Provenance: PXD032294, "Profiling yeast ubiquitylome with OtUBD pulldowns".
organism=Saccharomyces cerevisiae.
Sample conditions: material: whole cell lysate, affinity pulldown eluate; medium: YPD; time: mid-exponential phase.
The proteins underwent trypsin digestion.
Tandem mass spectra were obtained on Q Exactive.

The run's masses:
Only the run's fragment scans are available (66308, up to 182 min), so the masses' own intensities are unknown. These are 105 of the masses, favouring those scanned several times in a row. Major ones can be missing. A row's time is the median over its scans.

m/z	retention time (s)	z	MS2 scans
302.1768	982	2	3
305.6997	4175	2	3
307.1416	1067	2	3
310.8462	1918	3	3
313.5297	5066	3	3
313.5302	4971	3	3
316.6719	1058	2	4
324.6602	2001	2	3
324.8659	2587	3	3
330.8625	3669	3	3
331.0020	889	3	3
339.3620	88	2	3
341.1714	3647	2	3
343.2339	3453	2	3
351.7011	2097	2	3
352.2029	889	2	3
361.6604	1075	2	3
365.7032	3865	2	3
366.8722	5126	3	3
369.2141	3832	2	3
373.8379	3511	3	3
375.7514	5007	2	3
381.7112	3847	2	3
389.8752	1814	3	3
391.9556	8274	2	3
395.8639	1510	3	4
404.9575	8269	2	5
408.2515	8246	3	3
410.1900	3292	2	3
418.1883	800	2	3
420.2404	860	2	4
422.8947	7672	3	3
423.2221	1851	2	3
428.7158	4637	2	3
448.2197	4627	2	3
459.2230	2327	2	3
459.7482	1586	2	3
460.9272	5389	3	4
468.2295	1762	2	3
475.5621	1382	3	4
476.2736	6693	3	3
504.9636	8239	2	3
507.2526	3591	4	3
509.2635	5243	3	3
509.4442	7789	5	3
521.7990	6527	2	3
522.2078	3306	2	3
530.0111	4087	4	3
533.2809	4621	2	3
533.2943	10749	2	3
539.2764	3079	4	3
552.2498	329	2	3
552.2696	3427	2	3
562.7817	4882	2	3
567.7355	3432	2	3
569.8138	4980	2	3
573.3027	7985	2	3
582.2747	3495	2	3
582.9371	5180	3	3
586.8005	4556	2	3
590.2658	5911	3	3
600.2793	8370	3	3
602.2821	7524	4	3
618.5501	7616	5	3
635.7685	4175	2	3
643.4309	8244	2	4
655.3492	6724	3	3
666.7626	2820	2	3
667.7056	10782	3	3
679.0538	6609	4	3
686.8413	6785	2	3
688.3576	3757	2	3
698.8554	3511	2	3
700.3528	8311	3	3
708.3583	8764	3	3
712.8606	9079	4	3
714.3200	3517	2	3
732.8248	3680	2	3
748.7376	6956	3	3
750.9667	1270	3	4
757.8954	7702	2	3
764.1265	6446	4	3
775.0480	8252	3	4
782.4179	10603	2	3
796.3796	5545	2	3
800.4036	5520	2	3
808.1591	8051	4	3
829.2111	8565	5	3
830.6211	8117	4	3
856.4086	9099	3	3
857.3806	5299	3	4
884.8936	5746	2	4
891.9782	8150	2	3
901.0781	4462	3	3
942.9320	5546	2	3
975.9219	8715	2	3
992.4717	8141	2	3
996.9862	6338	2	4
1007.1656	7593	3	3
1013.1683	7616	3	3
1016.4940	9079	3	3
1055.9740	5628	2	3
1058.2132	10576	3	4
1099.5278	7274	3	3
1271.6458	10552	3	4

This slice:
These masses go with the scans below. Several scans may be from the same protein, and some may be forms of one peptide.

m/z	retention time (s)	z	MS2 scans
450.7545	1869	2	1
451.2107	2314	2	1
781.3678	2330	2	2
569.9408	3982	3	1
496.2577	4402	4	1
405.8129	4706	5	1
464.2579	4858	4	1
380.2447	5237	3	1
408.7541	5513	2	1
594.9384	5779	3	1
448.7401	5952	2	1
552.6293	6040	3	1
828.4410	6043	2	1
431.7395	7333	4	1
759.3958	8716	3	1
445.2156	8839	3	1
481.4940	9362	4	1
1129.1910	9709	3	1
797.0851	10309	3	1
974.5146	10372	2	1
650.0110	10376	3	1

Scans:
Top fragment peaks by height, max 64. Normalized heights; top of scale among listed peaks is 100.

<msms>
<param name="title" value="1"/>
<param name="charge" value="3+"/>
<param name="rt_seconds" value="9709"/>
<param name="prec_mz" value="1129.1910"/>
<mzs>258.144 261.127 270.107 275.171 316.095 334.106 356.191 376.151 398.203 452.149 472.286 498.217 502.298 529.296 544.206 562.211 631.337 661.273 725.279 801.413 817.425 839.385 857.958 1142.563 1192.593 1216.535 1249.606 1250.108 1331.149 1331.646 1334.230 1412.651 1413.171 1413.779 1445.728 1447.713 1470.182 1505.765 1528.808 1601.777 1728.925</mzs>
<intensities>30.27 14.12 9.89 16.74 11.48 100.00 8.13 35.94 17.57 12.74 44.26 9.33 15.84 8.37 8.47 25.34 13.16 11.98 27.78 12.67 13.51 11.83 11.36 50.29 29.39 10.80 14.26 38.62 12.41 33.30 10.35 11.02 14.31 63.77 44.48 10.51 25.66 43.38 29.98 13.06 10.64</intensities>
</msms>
Explained peaks:
275.17 y2
502.30 y4
631.34 y5
817.43 y6
1445.73 y12
801.41 y13++
857.96 y14++
1142.56 y19++
1249.61 y21++
1331.15 y22++
1412.65 y23++
1470.18 y24++
334.11 b3
562.21 b5
725.28 b6
258.14 y2-NH3
1331.65 y11-NH3
270.11 b3-CH4SO
316.10 b3-H2O
498.22 b5-CH4SO
544.21 b5-H2O
261.13 M[+15.9949]L internal
356.19 NIQ internal
376.15 M[+15.9949]LD internal
1250.11 y21++ iso1
Top hit: GEM[+15.9949]LDYYDVSGC[+45.9877]YILRPPSYAIWENIQK
P(correct): 0.90
Other candidates: none found

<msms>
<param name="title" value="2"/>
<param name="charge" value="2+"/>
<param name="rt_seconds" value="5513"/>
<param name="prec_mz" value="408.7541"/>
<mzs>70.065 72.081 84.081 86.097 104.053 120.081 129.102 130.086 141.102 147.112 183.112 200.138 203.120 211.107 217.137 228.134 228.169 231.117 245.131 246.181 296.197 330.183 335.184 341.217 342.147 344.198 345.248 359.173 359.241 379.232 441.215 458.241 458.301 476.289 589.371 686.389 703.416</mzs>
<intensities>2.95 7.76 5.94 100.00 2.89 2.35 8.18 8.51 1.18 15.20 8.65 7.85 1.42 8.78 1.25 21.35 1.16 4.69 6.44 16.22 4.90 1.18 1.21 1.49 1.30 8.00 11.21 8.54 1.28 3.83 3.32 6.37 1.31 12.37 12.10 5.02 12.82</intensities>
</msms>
Explained peaks:
147.11 y1
246.18 y2
345.25 y3
476.29 y4
589.37 y5
703.42 y6
228.13 b2
341.22 b3
129.10 y1-H2O
130.09 y1-NH3
228.17 y2-H2O
686.39 y6-NH3
211.11 b2-NH3
200.14 a2
203.12 MV-CO internal
217.14 IM-CO internal
231.12 MV internal
245.13 IM internal
330.18 MVV internal
344.20 IMV internal
359.17 NIM internal
458.24 NIMV internal
72.08 Imm-V
84.08 Imm-K-NH3
86.10 Imm-L/I
104.05 Imm-M
Top hit: LNIMVVK
P(correct): 0.99
Other candidates: none found

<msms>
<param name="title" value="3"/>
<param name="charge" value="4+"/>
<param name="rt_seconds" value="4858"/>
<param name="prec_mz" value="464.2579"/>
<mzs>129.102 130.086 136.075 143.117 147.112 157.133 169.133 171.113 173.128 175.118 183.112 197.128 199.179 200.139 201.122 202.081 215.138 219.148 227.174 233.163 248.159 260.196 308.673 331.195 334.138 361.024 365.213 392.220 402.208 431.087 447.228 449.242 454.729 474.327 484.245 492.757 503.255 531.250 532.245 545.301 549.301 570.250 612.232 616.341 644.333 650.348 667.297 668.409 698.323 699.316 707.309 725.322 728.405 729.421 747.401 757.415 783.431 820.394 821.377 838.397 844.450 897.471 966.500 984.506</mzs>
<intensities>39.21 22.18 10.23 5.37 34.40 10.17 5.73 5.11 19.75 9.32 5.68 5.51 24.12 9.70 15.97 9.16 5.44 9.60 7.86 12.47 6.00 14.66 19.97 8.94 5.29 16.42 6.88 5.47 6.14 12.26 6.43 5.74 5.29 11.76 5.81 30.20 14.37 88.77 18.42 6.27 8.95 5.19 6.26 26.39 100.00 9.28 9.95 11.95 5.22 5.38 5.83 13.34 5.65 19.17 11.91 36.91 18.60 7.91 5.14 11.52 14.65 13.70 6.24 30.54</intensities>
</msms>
Explained peaks:
147.11 y1
260.20 y2
474.33 y4
668.41 y6
783.43 y7
392.22 y7++
897.47 y8
449.24 y8++
984.51 y9
492.76 y9++
549.30 y10++
402.21 b4
531.25 b5
644.33 b6
757.42 b7
129.10 y1-H2O
130.09 y1-NH3
966.50 y9-H2O
484.25 y9-NH3++
503.26 a5
616.34 a6
729.42 a7
173.13 IS-CO internal
183.11 IS-H2O internal
197.13 TI-H2O internal
199.18 II-CO internal
201.12 IS internal
202.08 SN internal
215.14 TI internal
227.17 II internal
Top hit: TSRGEIIISNDGHTILK
P(correct): 0.99
Other candidates: none found

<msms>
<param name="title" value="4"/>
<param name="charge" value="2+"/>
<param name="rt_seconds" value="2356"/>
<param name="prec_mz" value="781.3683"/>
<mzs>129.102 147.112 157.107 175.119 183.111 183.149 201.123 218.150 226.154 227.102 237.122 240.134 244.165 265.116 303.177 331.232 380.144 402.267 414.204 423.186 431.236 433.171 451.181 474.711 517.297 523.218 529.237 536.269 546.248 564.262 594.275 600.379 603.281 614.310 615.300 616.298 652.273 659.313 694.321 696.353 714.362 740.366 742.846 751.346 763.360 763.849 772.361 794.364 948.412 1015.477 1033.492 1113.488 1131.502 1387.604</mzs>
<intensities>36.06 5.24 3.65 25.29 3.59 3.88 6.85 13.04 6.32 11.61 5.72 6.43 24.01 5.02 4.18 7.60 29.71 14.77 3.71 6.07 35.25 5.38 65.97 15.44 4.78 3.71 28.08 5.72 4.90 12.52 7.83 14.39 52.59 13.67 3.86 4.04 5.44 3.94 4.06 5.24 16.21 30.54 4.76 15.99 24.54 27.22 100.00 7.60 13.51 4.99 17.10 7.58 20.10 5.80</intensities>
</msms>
Explained peaks: no assignments
Top hit: none found

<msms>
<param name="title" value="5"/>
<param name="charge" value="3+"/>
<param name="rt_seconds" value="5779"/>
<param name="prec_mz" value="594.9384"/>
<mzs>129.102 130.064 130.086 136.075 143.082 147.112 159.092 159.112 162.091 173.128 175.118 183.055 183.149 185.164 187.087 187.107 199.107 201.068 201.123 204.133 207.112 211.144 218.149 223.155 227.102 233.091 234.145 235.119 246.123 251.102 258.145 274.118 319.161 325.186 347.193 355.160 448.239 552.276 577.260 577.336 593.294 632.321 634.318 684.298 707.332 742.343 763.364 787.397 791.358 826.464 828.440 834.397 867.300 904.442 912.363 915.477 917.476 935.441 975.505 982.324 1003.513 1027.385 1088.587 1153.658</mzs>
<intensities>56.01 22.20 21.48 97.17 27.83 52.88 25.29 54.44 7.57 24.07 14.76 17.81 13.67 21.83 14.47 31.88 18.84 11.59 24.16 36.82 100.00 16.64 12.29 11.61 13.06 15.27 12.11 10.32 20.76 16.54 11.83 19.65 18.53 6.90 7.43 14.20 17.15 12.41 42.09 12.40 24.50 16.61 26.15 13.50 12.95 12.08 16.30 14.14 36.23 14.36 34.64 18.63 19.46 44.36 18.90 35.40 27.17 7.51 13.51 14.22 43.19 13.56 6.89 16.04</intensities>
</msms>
Explained peaks:
147.11 y1
347.19 y3
448.24 y4
634.32 y5
763.36 y6
834.40 y7
935.44 y8
129.10 y1-H2O
130.09 y1-NH3
258.15 y2-H2O
207.11 a2
159.09 Imm-W
Top hit: SFTDHM[+15.9949]LTAEWTAEK
P(correct): 0.99
Other candidates: none found

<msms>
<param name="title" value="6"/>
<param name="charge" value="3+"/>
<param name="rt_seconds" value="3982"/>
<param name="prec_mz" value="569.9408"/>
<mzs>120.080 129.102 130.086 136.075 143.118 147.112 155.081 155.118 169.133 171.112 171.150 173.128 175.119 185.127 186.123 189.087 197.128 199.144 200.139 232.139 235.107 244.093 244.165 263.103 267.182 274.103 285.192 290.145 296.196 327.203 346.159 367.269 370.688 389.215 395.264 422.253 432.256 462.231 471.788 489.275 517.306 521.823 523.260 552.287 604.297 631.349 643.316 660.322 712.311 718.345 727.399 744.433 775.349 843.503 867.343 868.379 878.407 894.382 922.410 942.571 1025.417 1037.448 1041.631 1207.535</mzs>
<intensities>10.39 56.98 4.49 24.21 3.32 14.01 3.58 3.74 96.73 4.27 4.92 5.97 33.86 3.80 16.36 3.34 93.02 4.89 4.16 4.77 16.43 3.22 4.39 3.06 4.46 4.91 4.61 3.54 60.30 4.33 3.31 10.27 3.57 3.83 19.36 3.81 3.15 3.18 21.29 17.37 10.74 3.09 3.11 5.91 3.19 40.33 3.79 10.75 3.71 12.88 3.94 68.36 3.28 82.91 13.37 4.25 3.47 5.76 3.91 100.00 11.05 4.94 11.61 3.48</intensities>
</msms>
Explained peaks:
175.12 y1
232.14 y2
523.26 y4
660.32 y5
775.35 y6
922.41 y7
1037.45 y8
1207.54 y10
712.31 y12++
186.12 b2
285.19 b3
267.18 b3-H2O
120.08 Imm-F
136.08 Imm-Y
Top hit: GKVSEGIDFDHQYGR
P(correct): 0.90
Other candidates: none found

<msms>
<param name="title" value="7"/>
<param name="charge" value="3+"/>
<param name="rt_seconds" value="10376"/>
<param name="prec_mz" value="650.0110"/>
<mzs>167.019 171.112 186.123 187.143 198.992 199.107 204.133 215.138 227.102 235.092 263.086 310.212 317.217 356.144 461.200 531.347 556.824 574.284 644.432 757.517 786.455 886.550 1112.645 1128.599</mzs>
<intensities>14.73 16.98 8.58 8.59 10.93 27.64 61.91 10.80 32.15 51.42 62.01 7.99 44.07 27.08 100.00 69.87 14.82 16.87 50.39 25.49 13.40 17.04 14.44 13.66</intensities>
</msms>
Explained peaks:
204.13 y2
317.22 y3
531.35 y5
644.43 y6
757.52 y7
886.55 y8
1112.65 y10
556.82 y10++
263.09 b2
574.28 b5
186.12 y2-H2O
235.09 a2
171.11 IG internal
187.14 IT-CO internal
199.11 PT internal
215.14 IT internal
227.10 PE internal
356.14 PEE internal
461.20 PTFD internal
Top hit: IC[+45.9877]LPTFDPEELITLIGK
P(correct): 0.99
Other candidates: none found

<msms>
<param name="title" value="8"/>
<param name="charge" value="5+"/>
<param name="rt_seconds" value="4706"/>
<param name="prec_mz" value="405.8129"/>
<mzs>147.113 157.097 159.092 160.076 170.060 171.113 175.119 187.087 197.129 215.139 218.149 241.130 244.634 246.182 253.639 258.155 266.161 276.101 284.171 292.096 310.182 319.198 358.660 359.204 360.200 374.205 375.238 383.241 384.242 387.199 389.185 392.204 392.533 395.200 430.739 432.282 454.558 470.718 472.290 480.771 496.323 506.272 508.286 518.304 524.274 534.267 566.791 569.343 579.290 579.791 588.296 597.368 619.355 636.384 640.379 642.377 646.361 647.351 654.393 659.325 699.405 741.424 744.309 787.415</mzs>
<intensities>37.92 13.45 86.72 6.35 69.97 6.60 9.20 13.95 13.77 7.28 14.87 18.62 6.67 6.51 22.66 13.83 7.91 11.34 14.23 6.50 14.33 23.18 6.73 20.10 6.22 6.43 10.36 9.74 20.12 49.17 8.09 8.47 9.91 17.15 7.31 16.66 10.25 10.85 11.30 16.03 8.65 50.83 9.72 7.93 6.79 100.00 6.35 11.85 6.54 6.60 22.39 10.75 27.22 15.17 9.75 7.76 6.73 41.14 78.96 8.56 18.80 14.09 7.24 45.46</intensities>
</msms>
Explained peaks:
147.11 y1
218.15 y2
319.20 y3
432.28 y4
569.34 y5
640.38 y6
741.42 y7
258.16 b2
387.20 b3
534.27 b4
647.35 b5
430.74 y8-H2O++
588.30 y11-NH3++
241.13 b2-NH3
359.20 a3
506.27 a4
619.36 a5
197.13 LT-H2O internal
215.14 LT internal
159.09 Imm-W
Top hit: TREFLWQEGHTAHLTAK
P(correct): 0.99
Other candidates: none found

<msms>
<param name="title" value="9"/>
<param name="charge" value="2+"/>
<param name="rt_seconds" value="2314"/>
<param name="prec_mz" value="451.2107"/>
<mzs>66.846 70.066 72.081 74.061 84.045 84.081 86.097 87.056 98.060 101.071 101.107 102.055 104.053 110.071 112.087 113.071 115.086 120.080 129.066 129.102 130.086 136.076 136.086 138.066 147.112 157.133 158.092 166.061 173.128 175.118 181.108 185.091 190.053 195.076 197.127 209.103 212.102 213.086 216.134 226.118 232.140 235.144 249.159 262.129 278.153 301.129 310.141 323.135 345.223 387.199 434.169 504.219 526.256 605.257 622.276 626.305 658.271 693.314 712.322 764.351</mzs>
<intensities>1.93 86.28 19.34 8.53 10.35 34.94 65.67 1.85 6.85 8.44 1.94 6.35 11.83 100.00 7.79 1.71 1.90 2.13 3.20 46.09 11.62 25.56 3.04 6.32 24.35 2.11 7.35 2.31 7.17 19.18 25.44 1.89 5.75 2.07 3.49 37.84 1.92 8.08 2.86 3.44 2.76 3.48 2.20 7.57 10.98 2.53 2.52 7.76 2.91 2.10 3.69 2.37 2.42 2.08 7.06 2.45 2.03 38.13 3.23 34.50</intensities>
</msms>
Explained peaks:
175.12 y1
232.14 y2
345.22 y3
622.28 y5
693.31 y6
764.35 y7
209.10 b2
158.09 y1-NH3
605.26 y5-NH3
262.13 b3-H2O
181.11 a2
84.05 Imm-Q-NH3
86.10 Imm-L/I
101.07 Imm-Q
110.07 Imm-H
112.09 Imm-R-NH3
Top hit: HAAQC[+45.9877]LGR
P(correct): 0.99
Other candidates: none found

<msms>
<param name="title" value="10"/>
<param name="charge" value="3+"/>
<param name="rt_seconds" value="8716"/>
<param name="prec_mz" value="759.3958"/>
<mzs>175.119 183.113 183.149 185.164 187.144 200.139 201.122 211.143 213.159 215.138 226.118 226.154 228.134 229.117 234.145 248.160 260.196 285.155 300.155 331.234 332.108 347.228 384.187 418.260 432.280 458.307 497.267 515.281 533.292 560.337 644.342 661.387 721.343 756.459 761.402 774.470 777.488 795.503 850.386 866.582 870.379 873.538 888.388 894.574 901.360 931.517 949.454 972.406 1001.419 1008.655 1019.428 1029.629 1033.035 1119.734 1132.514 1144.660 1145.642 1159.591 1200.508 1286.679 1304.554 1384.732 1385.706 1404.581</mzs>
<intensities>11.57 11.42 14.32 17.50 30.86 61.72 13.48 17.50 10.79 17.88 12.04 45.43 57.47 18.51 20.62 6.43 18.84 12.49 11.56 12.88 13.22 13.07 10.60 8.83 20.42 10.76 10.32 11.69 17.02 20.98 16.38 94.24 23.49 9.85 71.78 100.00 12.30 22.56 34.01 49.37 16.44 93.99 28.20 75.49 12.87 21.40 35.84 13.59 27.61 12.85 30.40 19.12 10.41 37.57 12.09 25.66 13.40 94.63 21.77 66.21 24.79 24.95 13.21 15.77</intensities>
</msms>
Explained peaks:
260.20 y2
331.23 y3
432.28 y4
560.34 y5
661.39 y6
774.47 y7
873.54 y8
1029.63 y10
1144.66 y11
888.39 b9
1019.43 b10
1132.51 b11
1304.55 b13
756.46 y7-H2O
870.38 b9-H2O
1001.42 b10-H2O
332.11 DDT internal
Top hit: VGGTIDDTEMIDGVVLTQTAIK
P(correct): 0.99
Other candidates: none found

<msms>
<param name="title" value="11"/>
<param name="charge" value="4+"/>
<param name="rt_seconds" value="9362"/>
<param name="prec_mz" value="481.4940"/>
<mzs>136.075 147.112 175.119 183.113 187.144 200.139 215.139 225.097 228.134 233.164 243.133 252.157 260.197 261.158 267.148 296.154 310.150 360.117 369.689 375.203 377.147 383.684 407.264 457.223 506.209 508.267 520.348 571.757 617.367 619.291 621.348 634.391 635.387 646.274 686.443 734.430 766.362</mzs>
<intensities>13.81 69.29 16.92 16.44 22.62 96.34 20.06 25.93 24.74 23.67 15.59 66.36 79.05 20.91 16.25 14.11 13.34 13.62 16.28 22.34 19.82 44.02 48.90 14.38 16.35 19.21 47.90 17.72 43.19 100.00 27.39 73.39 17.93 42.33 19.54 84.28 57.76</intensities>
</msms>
Explained peaks:
147.11 y1
260.20 y2
407.26 y3
520.35 y4
634.39 y5
225.10 b2
506.21 b5
619.29 b6
310.15 b6++
766.36 b7
383.68 b7++
457.22 b8++
571.76 b10++
617.37 y5-NH3
200.14 NL-CO internal
228.13 NL internal
233.16 LF-CO internal
261.16 LF internal
375.20 FNL internal
377.15 FND internal
Top hit: SHSHGLFFNDFNLFLK
P(correct): 0.99
Other candidates: none found

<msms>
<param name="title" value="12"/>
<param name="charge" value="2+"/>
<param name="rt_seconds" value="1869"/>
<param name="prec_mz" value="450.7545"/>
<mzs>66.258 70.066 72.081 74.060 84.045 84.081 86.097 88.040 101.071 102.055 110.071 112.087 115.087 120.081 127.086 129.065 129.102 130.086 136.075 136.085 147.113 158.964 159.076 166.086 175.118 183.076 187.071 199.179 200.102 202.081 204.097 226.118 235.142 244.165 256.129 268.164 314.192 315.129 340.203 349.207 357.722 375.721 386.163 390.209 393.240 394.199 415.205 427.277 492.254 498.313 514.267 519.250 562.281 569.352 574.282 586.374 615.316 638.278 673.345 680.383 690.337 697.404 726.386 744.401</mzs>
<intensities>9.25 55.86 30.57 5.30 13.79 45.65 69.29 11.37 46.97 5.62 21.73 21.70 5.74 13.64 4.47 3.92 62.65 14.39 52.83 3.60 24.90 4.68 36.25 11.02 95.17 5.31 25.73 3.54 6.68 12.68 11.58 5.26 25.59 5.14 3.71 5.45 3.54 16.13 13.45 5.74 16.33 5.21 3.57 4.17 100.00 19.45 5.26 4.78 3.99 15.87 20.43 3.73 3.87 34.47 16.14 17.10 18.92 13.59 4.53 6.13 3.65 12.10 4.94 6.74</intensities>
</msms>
Explained peaks:
175.12 y1
586.37 y5
357.72 y6++
393.24 y7++
187.07 b2
315.13 b3
386.16 b4
726.39 b7
314.19 y2-NH3
427.28 y3-NH3
498.31 y4-NH3
569.35 y5-NH3
697.40 y6-NH3
349.21 y6-NH3++
88.04 a1
159.08 a2
200.10 AQ internal
84.05 Imm-Q-NH3
86.10 Imm-L/I
101.07 Imm-Q
112.09 Imm-R-NH3
Top hit: DAQAALRR
P(correct): 0.95
Other candidates: none found

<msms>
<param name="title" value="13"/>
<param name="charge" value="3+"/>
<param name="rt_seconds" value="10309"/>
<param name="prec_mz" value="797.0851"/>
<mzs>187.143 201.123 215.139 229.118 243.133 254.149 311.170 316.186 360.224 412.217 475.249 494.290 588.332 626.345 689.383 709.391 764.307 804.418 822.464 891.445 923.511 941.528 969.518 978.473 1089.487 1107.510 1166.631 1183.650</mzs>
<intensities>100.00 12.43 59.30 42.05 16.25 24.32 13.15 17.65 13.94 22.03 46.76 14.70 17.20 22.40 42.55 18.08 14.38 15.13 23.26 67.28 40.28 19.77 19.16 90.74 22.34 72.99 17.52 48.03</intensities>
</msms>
Explained peaks: no assignments
Top hit: unidentified

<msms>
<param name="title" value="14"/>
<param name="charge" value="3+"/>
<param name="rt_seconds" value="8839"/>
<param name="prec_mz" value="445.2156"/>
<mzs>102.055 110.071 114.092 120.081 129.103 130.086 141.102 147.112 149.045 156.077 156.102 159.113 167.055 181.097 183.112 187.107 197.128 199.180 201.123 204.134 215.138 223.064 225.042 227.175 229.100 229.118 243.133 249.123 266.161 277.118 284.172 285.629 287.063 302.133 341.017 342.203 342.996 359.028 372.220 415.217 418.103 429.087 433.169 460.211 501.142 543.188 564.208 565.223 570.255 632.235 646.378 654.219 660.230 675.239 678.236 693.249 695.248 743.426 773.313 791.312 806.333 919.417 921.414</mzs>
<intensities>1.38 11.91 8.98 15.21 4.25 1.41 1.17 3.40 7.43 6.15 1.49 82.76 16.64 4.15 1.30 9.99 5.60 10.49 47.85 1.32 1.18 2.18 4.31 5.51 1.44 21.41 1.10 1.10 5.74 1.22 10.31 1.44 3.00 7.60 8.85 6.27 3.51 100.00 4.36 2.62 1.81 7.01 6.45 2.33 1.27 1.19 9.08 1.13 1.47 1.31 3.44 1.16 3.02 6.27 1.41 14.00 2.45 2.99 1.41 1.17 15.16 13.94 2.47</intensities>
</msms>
Explained peaks:
147.11 y1
284.17 y2
433.17 y3
564.21 y4
693.25 y5
806.33 y6
919.42 y7
460.21 y7++
187.11 b2
302.13 b3
415.22 b4
129.10 y1-H2O
130.09 y1-NH3
266.16 y2-H2O
675.24 y5-H2O
159.11 a2
342.20 DIL internal
418.10 MC[+45.9877]H internal
102.06 Imm-E
110.07 Imm-H
Top hit: SVDILLEMC[+45.9877]HK
P(correct): 0.99
Other candidates: none found

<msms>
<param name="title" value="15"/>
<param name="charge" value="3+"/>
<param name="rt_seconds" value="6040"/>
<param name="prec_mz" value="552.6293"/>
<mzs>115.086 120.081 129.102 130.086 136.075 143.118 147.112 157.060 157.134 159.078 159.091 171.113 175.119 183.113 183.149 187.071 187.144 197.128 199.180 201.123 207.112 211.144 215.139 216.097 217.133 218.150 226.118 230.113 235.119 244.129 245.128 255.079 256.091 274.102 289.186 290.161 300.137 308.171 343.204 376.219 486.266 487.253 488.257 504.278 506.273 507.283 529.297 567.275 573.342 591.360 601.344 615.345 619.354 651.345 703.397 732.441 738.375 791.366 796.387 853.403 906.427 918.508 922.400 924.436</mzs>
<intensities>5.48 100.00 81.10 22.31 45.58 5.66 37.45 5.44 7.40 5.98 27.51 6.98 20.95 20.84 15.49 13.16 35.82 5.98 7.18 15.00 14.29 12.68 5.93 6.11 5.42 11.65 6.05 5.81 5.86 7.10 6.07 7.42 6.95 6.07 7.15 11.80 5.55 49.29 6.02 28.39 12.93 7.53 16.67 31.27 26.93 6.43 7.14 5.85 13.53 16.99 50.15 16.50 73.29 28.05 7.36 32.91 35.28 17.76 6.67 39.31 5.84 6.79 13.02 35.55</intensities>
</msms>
Explained peaks:
147.11 y1
218.15 y2
289.19 y3
376.22 y4
504.28 y5
651.35 y6
738.38 y7
853.40 y8
924.44 y9
171.11 b2
308.17 b3
506.27 b5
619.35 b6
732.44 b7
918.51 b9
129.10 y1-H2O
130.09 y1-NH3
201.12 y2-NH3
486.27 y5-H2O
487.25 y5-NH3
244.13 y5-NH3++
906.43 y9-H2O
290.16 b3-H2O
488.26 b5-H2O
601.34 b6-H2O
143.12 a2
591.36 a6
159.08 SA internal
187.07 AD internal
187.14 TI-CO internal
197.13 TI-H2O internal
215.14 TI internal
216.10 QS internal
230.11 SAA internal
235.12 HP internal
256.09 ADS-H2O internal
274.10 ADS internal
120.08 Imm-F
Top hit: GIHPTIIADSFQSAAK
P(correct): 0.99
Other candidates: none found

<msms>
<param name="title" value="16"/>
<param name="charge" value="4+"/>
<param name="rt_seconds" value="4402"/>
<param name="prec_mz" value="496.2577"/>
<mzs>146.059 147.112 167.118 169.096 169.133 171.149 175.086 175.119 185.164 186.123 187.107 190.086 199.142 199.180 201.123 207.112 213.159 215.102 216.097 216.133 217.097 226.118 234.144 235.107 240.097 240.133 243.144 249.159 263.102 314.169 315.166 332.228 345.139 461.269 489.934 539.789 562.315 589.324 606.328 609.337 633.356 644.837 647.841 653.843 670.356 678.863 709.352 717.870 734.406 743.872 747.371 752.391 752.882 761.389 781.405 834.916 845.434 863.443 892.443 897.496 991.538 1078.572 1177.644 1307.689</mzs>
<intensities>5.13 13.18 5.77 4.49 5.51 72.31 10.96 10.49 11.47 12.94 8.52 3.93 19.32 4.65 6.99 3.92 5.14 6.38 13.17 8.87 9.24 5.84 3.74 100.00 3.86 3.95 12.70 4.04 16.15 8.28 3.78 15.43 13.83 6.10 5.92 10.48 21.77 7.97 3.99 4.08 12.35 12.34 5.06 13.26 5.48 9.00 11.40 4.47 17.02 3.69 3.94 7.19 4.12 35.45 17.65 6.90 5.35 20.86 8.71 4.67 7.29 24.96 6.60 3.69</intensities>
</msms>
Explained peaks:
147.11 y1
332.23 y3
461.27 y4
562.32 y5
633.36 y6
734.41 y7
863.44 y8
991.54 y9
1078.57 y10
539.79 y10++
1177.64 y11
589.32 y11++
653.84 y12++
717.87 y13++
834.92 y15++
892.44 y16++
199.14 b2
314.17 b3
845.43 y8-H2O
644.84 y12-H2O++
709.35 y13-NH3++
752.39 y14-H2O++
752.88 y14-NH3++
171.15 a2
169.10 VS-H2O internal
186.12 GK internal
187.11 VS internal
207.11 FS-CO internal
215.10 VD internal
216.10 SQ internal
216.13 SK internal
217.10 FS-H2O internal
235.11 FS internal
263.10 DF internal
315.17 EGK internal
345.14 SQE internal
Top hit: VVDFSQEVSKETATEGKK
P(correct): 0.99
Other candidates: none found

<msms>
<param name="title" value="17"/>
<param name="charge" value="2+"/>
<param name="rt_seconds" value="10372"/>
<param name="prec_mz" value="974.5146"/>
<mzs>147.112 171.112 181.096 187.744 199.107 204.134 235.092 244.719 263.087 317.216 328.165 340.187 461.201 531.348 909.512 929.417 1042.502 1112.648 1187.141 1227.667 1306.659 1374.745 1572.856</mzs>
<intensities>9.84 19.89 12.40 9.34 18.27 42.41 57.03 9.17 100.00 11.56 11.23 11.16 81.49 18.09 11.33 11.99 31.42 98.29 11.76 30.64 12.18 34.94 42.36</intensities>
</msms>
Same neutral mass as scan 7, at another charge and at about the same time. Shared peaks include that scan's b2, y2, y3, y5 and y10.
Explained peaks:
147.11 y1
204.13 y2
317.22 y3
531.35 y5
1112.65 y10
1227.67 y11
1374.75 y12
1572.86 y14
263.09 b2
235.09 a2
171.11 IG internal
181.10 PT-H2O internal
199.11 PT internal
461.20 PTFD internal
Top hit: IC[+45.9877]LPTFDPEELITLIGK
P(correct): 0.99
Other candidates: none found

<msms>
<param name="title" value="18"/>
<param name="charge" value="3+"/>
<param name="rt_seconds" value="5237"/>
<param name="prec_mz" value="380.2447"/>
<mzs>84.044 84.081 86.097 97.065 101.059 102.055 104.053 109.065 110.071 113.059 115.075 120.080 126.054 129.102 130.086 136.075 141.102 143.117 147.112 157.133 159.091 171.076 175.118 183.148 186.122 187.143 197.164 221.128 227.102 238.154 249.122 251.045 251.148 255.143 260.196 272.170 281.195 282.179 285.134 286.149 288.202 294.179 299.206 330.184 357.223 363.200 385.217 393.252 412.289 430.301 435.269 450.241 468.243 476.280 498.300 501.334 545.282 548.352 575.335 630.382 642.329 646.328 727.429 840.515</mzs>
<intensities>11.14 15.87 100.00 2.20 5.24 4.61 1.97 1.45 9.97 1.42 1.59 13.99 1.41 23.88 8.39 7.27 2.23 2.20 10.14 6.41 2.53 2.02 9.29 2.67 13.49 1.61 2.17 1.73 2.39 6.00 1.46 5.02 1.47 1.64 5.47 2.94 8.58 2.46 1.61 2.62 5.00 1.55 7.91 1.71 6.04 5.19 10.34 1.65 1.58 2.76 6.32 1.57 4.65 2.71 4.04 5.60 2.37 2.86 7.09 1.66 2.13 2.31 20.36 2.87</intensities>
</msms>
Explained peaks:
147.11 y1
260.20 y2
187.14 y3++
430.30 y4
501.33 y5
630.38 y6
727.43 y7
840.52 y8
299.21 b3
412.29 b4
129.10 y1-H2O
130.09 y1-NH3
281.20 b3-H2O
282.18 b3-NH3
141.10 b3-H2O++
143.12 a2
186.12 GK internal
227.10 PE internal
468.24 PEAGI internal
84.04 Imm-E-H2O
84.08 Imm-K-NH3
86.10 Imm-L/I
102.06 Imm-E
Top hit: IGKLPEAGILK
P(correct): 0.99
Other candidates: none found

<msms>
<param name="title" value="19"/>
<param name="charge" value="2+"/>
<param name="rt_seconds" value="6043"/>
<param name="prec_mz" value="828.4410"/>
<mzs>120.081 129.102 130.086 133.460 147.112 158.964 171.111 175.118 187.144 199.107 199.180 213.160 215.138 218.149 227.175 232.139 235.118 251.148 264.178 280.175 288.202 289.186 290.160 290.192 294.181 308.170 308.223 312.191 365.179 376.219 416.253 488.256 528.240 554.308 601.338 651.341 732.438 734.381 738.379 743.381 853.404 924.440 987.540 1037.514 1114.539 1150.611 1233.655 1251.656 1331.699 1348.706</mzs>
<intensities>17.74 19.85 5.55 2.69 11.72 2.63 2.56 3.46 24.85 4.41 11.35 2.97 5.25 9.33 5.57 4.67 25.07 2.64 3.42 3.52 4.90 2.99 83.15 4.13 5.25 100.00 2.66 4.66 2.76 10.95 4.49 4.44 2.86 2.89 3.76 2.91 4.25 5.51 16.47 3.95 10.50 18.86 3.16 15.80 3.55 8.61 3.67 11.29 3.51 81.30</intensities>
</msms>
The same neutral mass as scan 15, in a different charge state and at about the same time. Recurring here: that scan's y1, y2, y3, y4, y6, y7, y8 and y9.
Explained peaks:
147.11 y1
218.15 y2
289.19 y3
376.22 y4
651.34 y6
738.38 y7
853.40 y8
924.44 y9
1037.51 y10
1150.61 y11
1251.66 y12
1348.71 y13
743.38 y14++
171.11 b2
308.17 b3
732.44 b7
129.10 y1-H2O
130.09 y1-NH3
1233.66 y12-H2O
1331.70 y13-NH3
734.38 y14-H2O++
290.16 b3-H2O
488.26 b5-H2O
601.34 b6-H2O
280.18 a3
187.14 TI-CO internal
199.11 PT internal
199.18 II-CO internal
215.14 TI internal
227.18 II internal
235.12 HP internal
251.15 IH internal
294.18 PTI-H2O internal
312.19 PTI internal
120.08 Imm-F
Top hit: GIHPTIIADSFQSAAK
P(correct): 0.99
Other candidates: none found

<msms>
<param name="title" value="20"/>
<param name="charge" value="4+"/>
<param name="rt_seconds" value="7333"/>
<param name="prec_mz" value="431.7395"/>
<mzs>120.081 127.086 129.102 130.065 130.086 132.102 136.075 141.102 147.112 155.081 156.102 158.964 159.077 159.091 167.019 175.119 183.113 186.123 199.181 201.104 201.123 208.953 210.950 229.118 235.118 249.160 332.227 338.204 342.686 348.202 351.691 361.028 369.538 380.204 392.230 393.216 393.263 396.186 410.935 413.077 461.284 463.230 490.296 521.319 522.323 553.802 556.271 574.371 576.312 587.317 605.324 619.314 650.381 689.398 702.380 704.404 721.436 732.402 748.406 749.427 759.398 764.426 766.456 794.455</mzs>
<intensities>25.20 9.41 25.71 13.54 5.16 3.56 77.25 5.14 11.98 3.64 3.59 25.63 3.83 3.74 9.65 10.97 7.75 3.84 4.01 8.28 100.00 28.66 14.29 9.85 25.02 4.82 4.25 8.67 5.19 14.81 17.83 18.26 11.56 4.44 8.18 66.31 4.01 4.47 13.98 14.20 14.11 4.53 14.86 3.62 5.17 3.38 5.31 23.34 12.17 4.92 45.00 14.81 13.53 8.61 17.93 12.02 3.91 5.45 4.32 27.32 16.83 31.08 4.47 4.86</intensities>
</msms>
Explained peaks:
147.11 y1
332.23 y3
490.30 y5
605.32 y6
702.38 y7
351.69 y7++
759.40 y8
380.20 y8++
748.41 y14++
229.12 b2
463.23 b4
576.31 b5
689.40 b6
129.10 y1-H2O
130.09 y1-NH3
587.32 y6-H2O
342.69 y7-H2O++
201.12 a2
348.20 LPH internal
461.28 LPHL internal
556.27 PN[+0.9840]GTGK internal
574.37 PHLLL internal
136.08 Imm-Y
Top hit: DLPHLLLYGPN[+0.9840]GTGKK
P(correct): 0.99
Other candidates: none found

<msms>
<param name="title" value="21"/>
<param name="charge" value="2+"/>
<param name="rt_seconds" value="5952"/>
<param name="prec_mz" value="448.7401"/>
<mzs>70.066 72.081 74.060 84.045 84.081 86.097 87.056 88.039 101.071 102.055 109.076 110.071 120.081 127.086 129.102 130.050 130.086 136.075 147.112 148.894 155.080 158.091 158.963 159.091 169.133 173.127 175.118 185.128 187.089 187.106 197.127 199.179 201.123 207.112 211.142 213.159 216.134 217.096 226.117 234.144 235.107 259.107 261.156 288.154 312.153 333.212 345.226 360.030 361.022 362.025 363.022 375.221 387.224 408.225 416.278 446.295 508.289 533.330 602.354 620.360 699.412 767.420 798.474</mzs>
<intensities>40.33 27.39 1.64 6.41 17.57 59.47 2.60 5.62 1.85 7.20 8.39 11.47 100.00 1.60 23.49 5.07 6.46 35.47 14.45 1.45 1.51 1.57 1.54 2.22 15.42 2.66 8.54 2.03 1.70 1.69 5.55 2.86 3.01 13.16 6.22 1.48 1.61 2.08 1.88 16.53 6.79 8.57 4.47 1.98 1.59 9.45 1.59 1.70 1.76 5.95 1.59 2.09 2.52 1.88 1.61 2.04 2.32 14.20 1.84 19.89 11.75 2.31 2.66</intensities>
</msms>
Explained peaks:
147.11 y1
234.14 y2
333.21 y3
446.30 y4
533.33 y5
620.36 y6
767.42 y7
130.05 b1
129.10 y1-H2O
130.09 y1-NH3
216.13 y2-H2O
602.35 y6-H2O
259.11 b2-H2O
102.06 a1
173.13 SI-CO internal
187.11 VS internal
201.12 SI internal
207.11 FS-CO internal
213.16 IV internal
217.10 FS-H2O internal
235.11 FS internal
288.15 SSI internal
387.22 SSIV internal
72.08 Imm-V
84.08 Imm-K-NH3
86.10 Imm-L/I
120.08 Imm-F
Top hit: [+42.0106]-SFSSIVSK
P(correct): 0.99
Other candidates: none found

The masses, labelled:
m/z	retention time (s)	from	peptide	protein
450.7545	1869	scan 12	DAQAALRR	RFC5
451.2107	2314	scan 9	HAAQC[+45.9877]LGR	RAD3
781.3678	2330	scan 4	not assigned	-
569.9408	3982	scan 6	GKVSEGIDFDHQYGR	RAD3
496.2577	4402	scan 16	VVDFSQEVSKETATEGKK	YHR020W
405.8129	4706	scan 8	TREFLWQEGHTAHLTAK	YHR020W
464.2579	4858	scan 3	TSRGEIIISNDGHTILK	CCT4
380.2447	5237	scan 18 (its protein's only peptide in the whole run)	IGKLPEAGILK	SPT10 (rests on one peptide)
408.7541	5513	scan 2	LNIMVVK	CCT4
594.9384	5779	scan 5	SFTDHM[+15.9949]LTAEWTAEK	BAT2
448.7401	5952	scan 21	[+42.0106]-SFSSIVSK	NRT1
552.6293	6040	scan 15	GIHPTIIADSFQSAAK	CCT4
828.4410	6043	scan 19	GIHPTIIADSFQSAAK	CCT4
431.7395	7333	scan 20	DLPHLLLYGPN[+0.9840]GTGKK	RFC5
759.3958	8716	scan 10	VGGTIDDTEMIDGVVLTQTAIK	CCT4
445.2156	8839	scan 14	SVDILLEMC[+45.9877]HK	CCT4
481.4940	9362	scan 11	SHSHGLFFNDFNLFLK	MPM1
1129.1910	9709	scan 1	GEM[+15.9949]LDYYDVSGC[+45.9877]YILRPPSYAIWENIQK	YHR020W
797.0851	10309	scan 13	not assigned	-
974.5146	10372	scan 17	IC[+45.9877]LPTFDPEELITLIGK	BAT2
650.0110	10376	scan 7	IC[+45.9877]LPTFDPEELITLIGK	BAT2

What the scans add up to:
- Scans 1, 8 and 16: 3 peptides of Putative proline--tRNA ligase YHR020W (YHR020W, P38708). These scans cover residues 141-158, 206-233 and 335-351 of its 688 residues.
- Scans 2, 3, 10, 14, 15 and 19: 5 peptides of T-complex protein 1 subunit delta (CCT4, P39078). These scans cover residues 50-66, 114-129, 131-141, 200-221 and 308-314 of its 528 residues.
- Scans 5, 7 and 17: 2 peptides of Branched-chain-amino-acid aminotransferase, cytosolic (BAT2, P47176). These scans cover residues 33-47 and 108-124 of its 376 residues.
- Scans 6 and 9: 2 peptides of General transcription and DNA repair factor IIH helicase subunit XPD/RAD3 (RAD3, P06839). These scans cover residues 604-618 and 661-668 of its 778 residues.
- Scans 12 and 20: 2 peptides of Replication factor C subunit 5 (RFC5, P38251). These scans cover residues 35-50 and 149-156 of its 354 residues.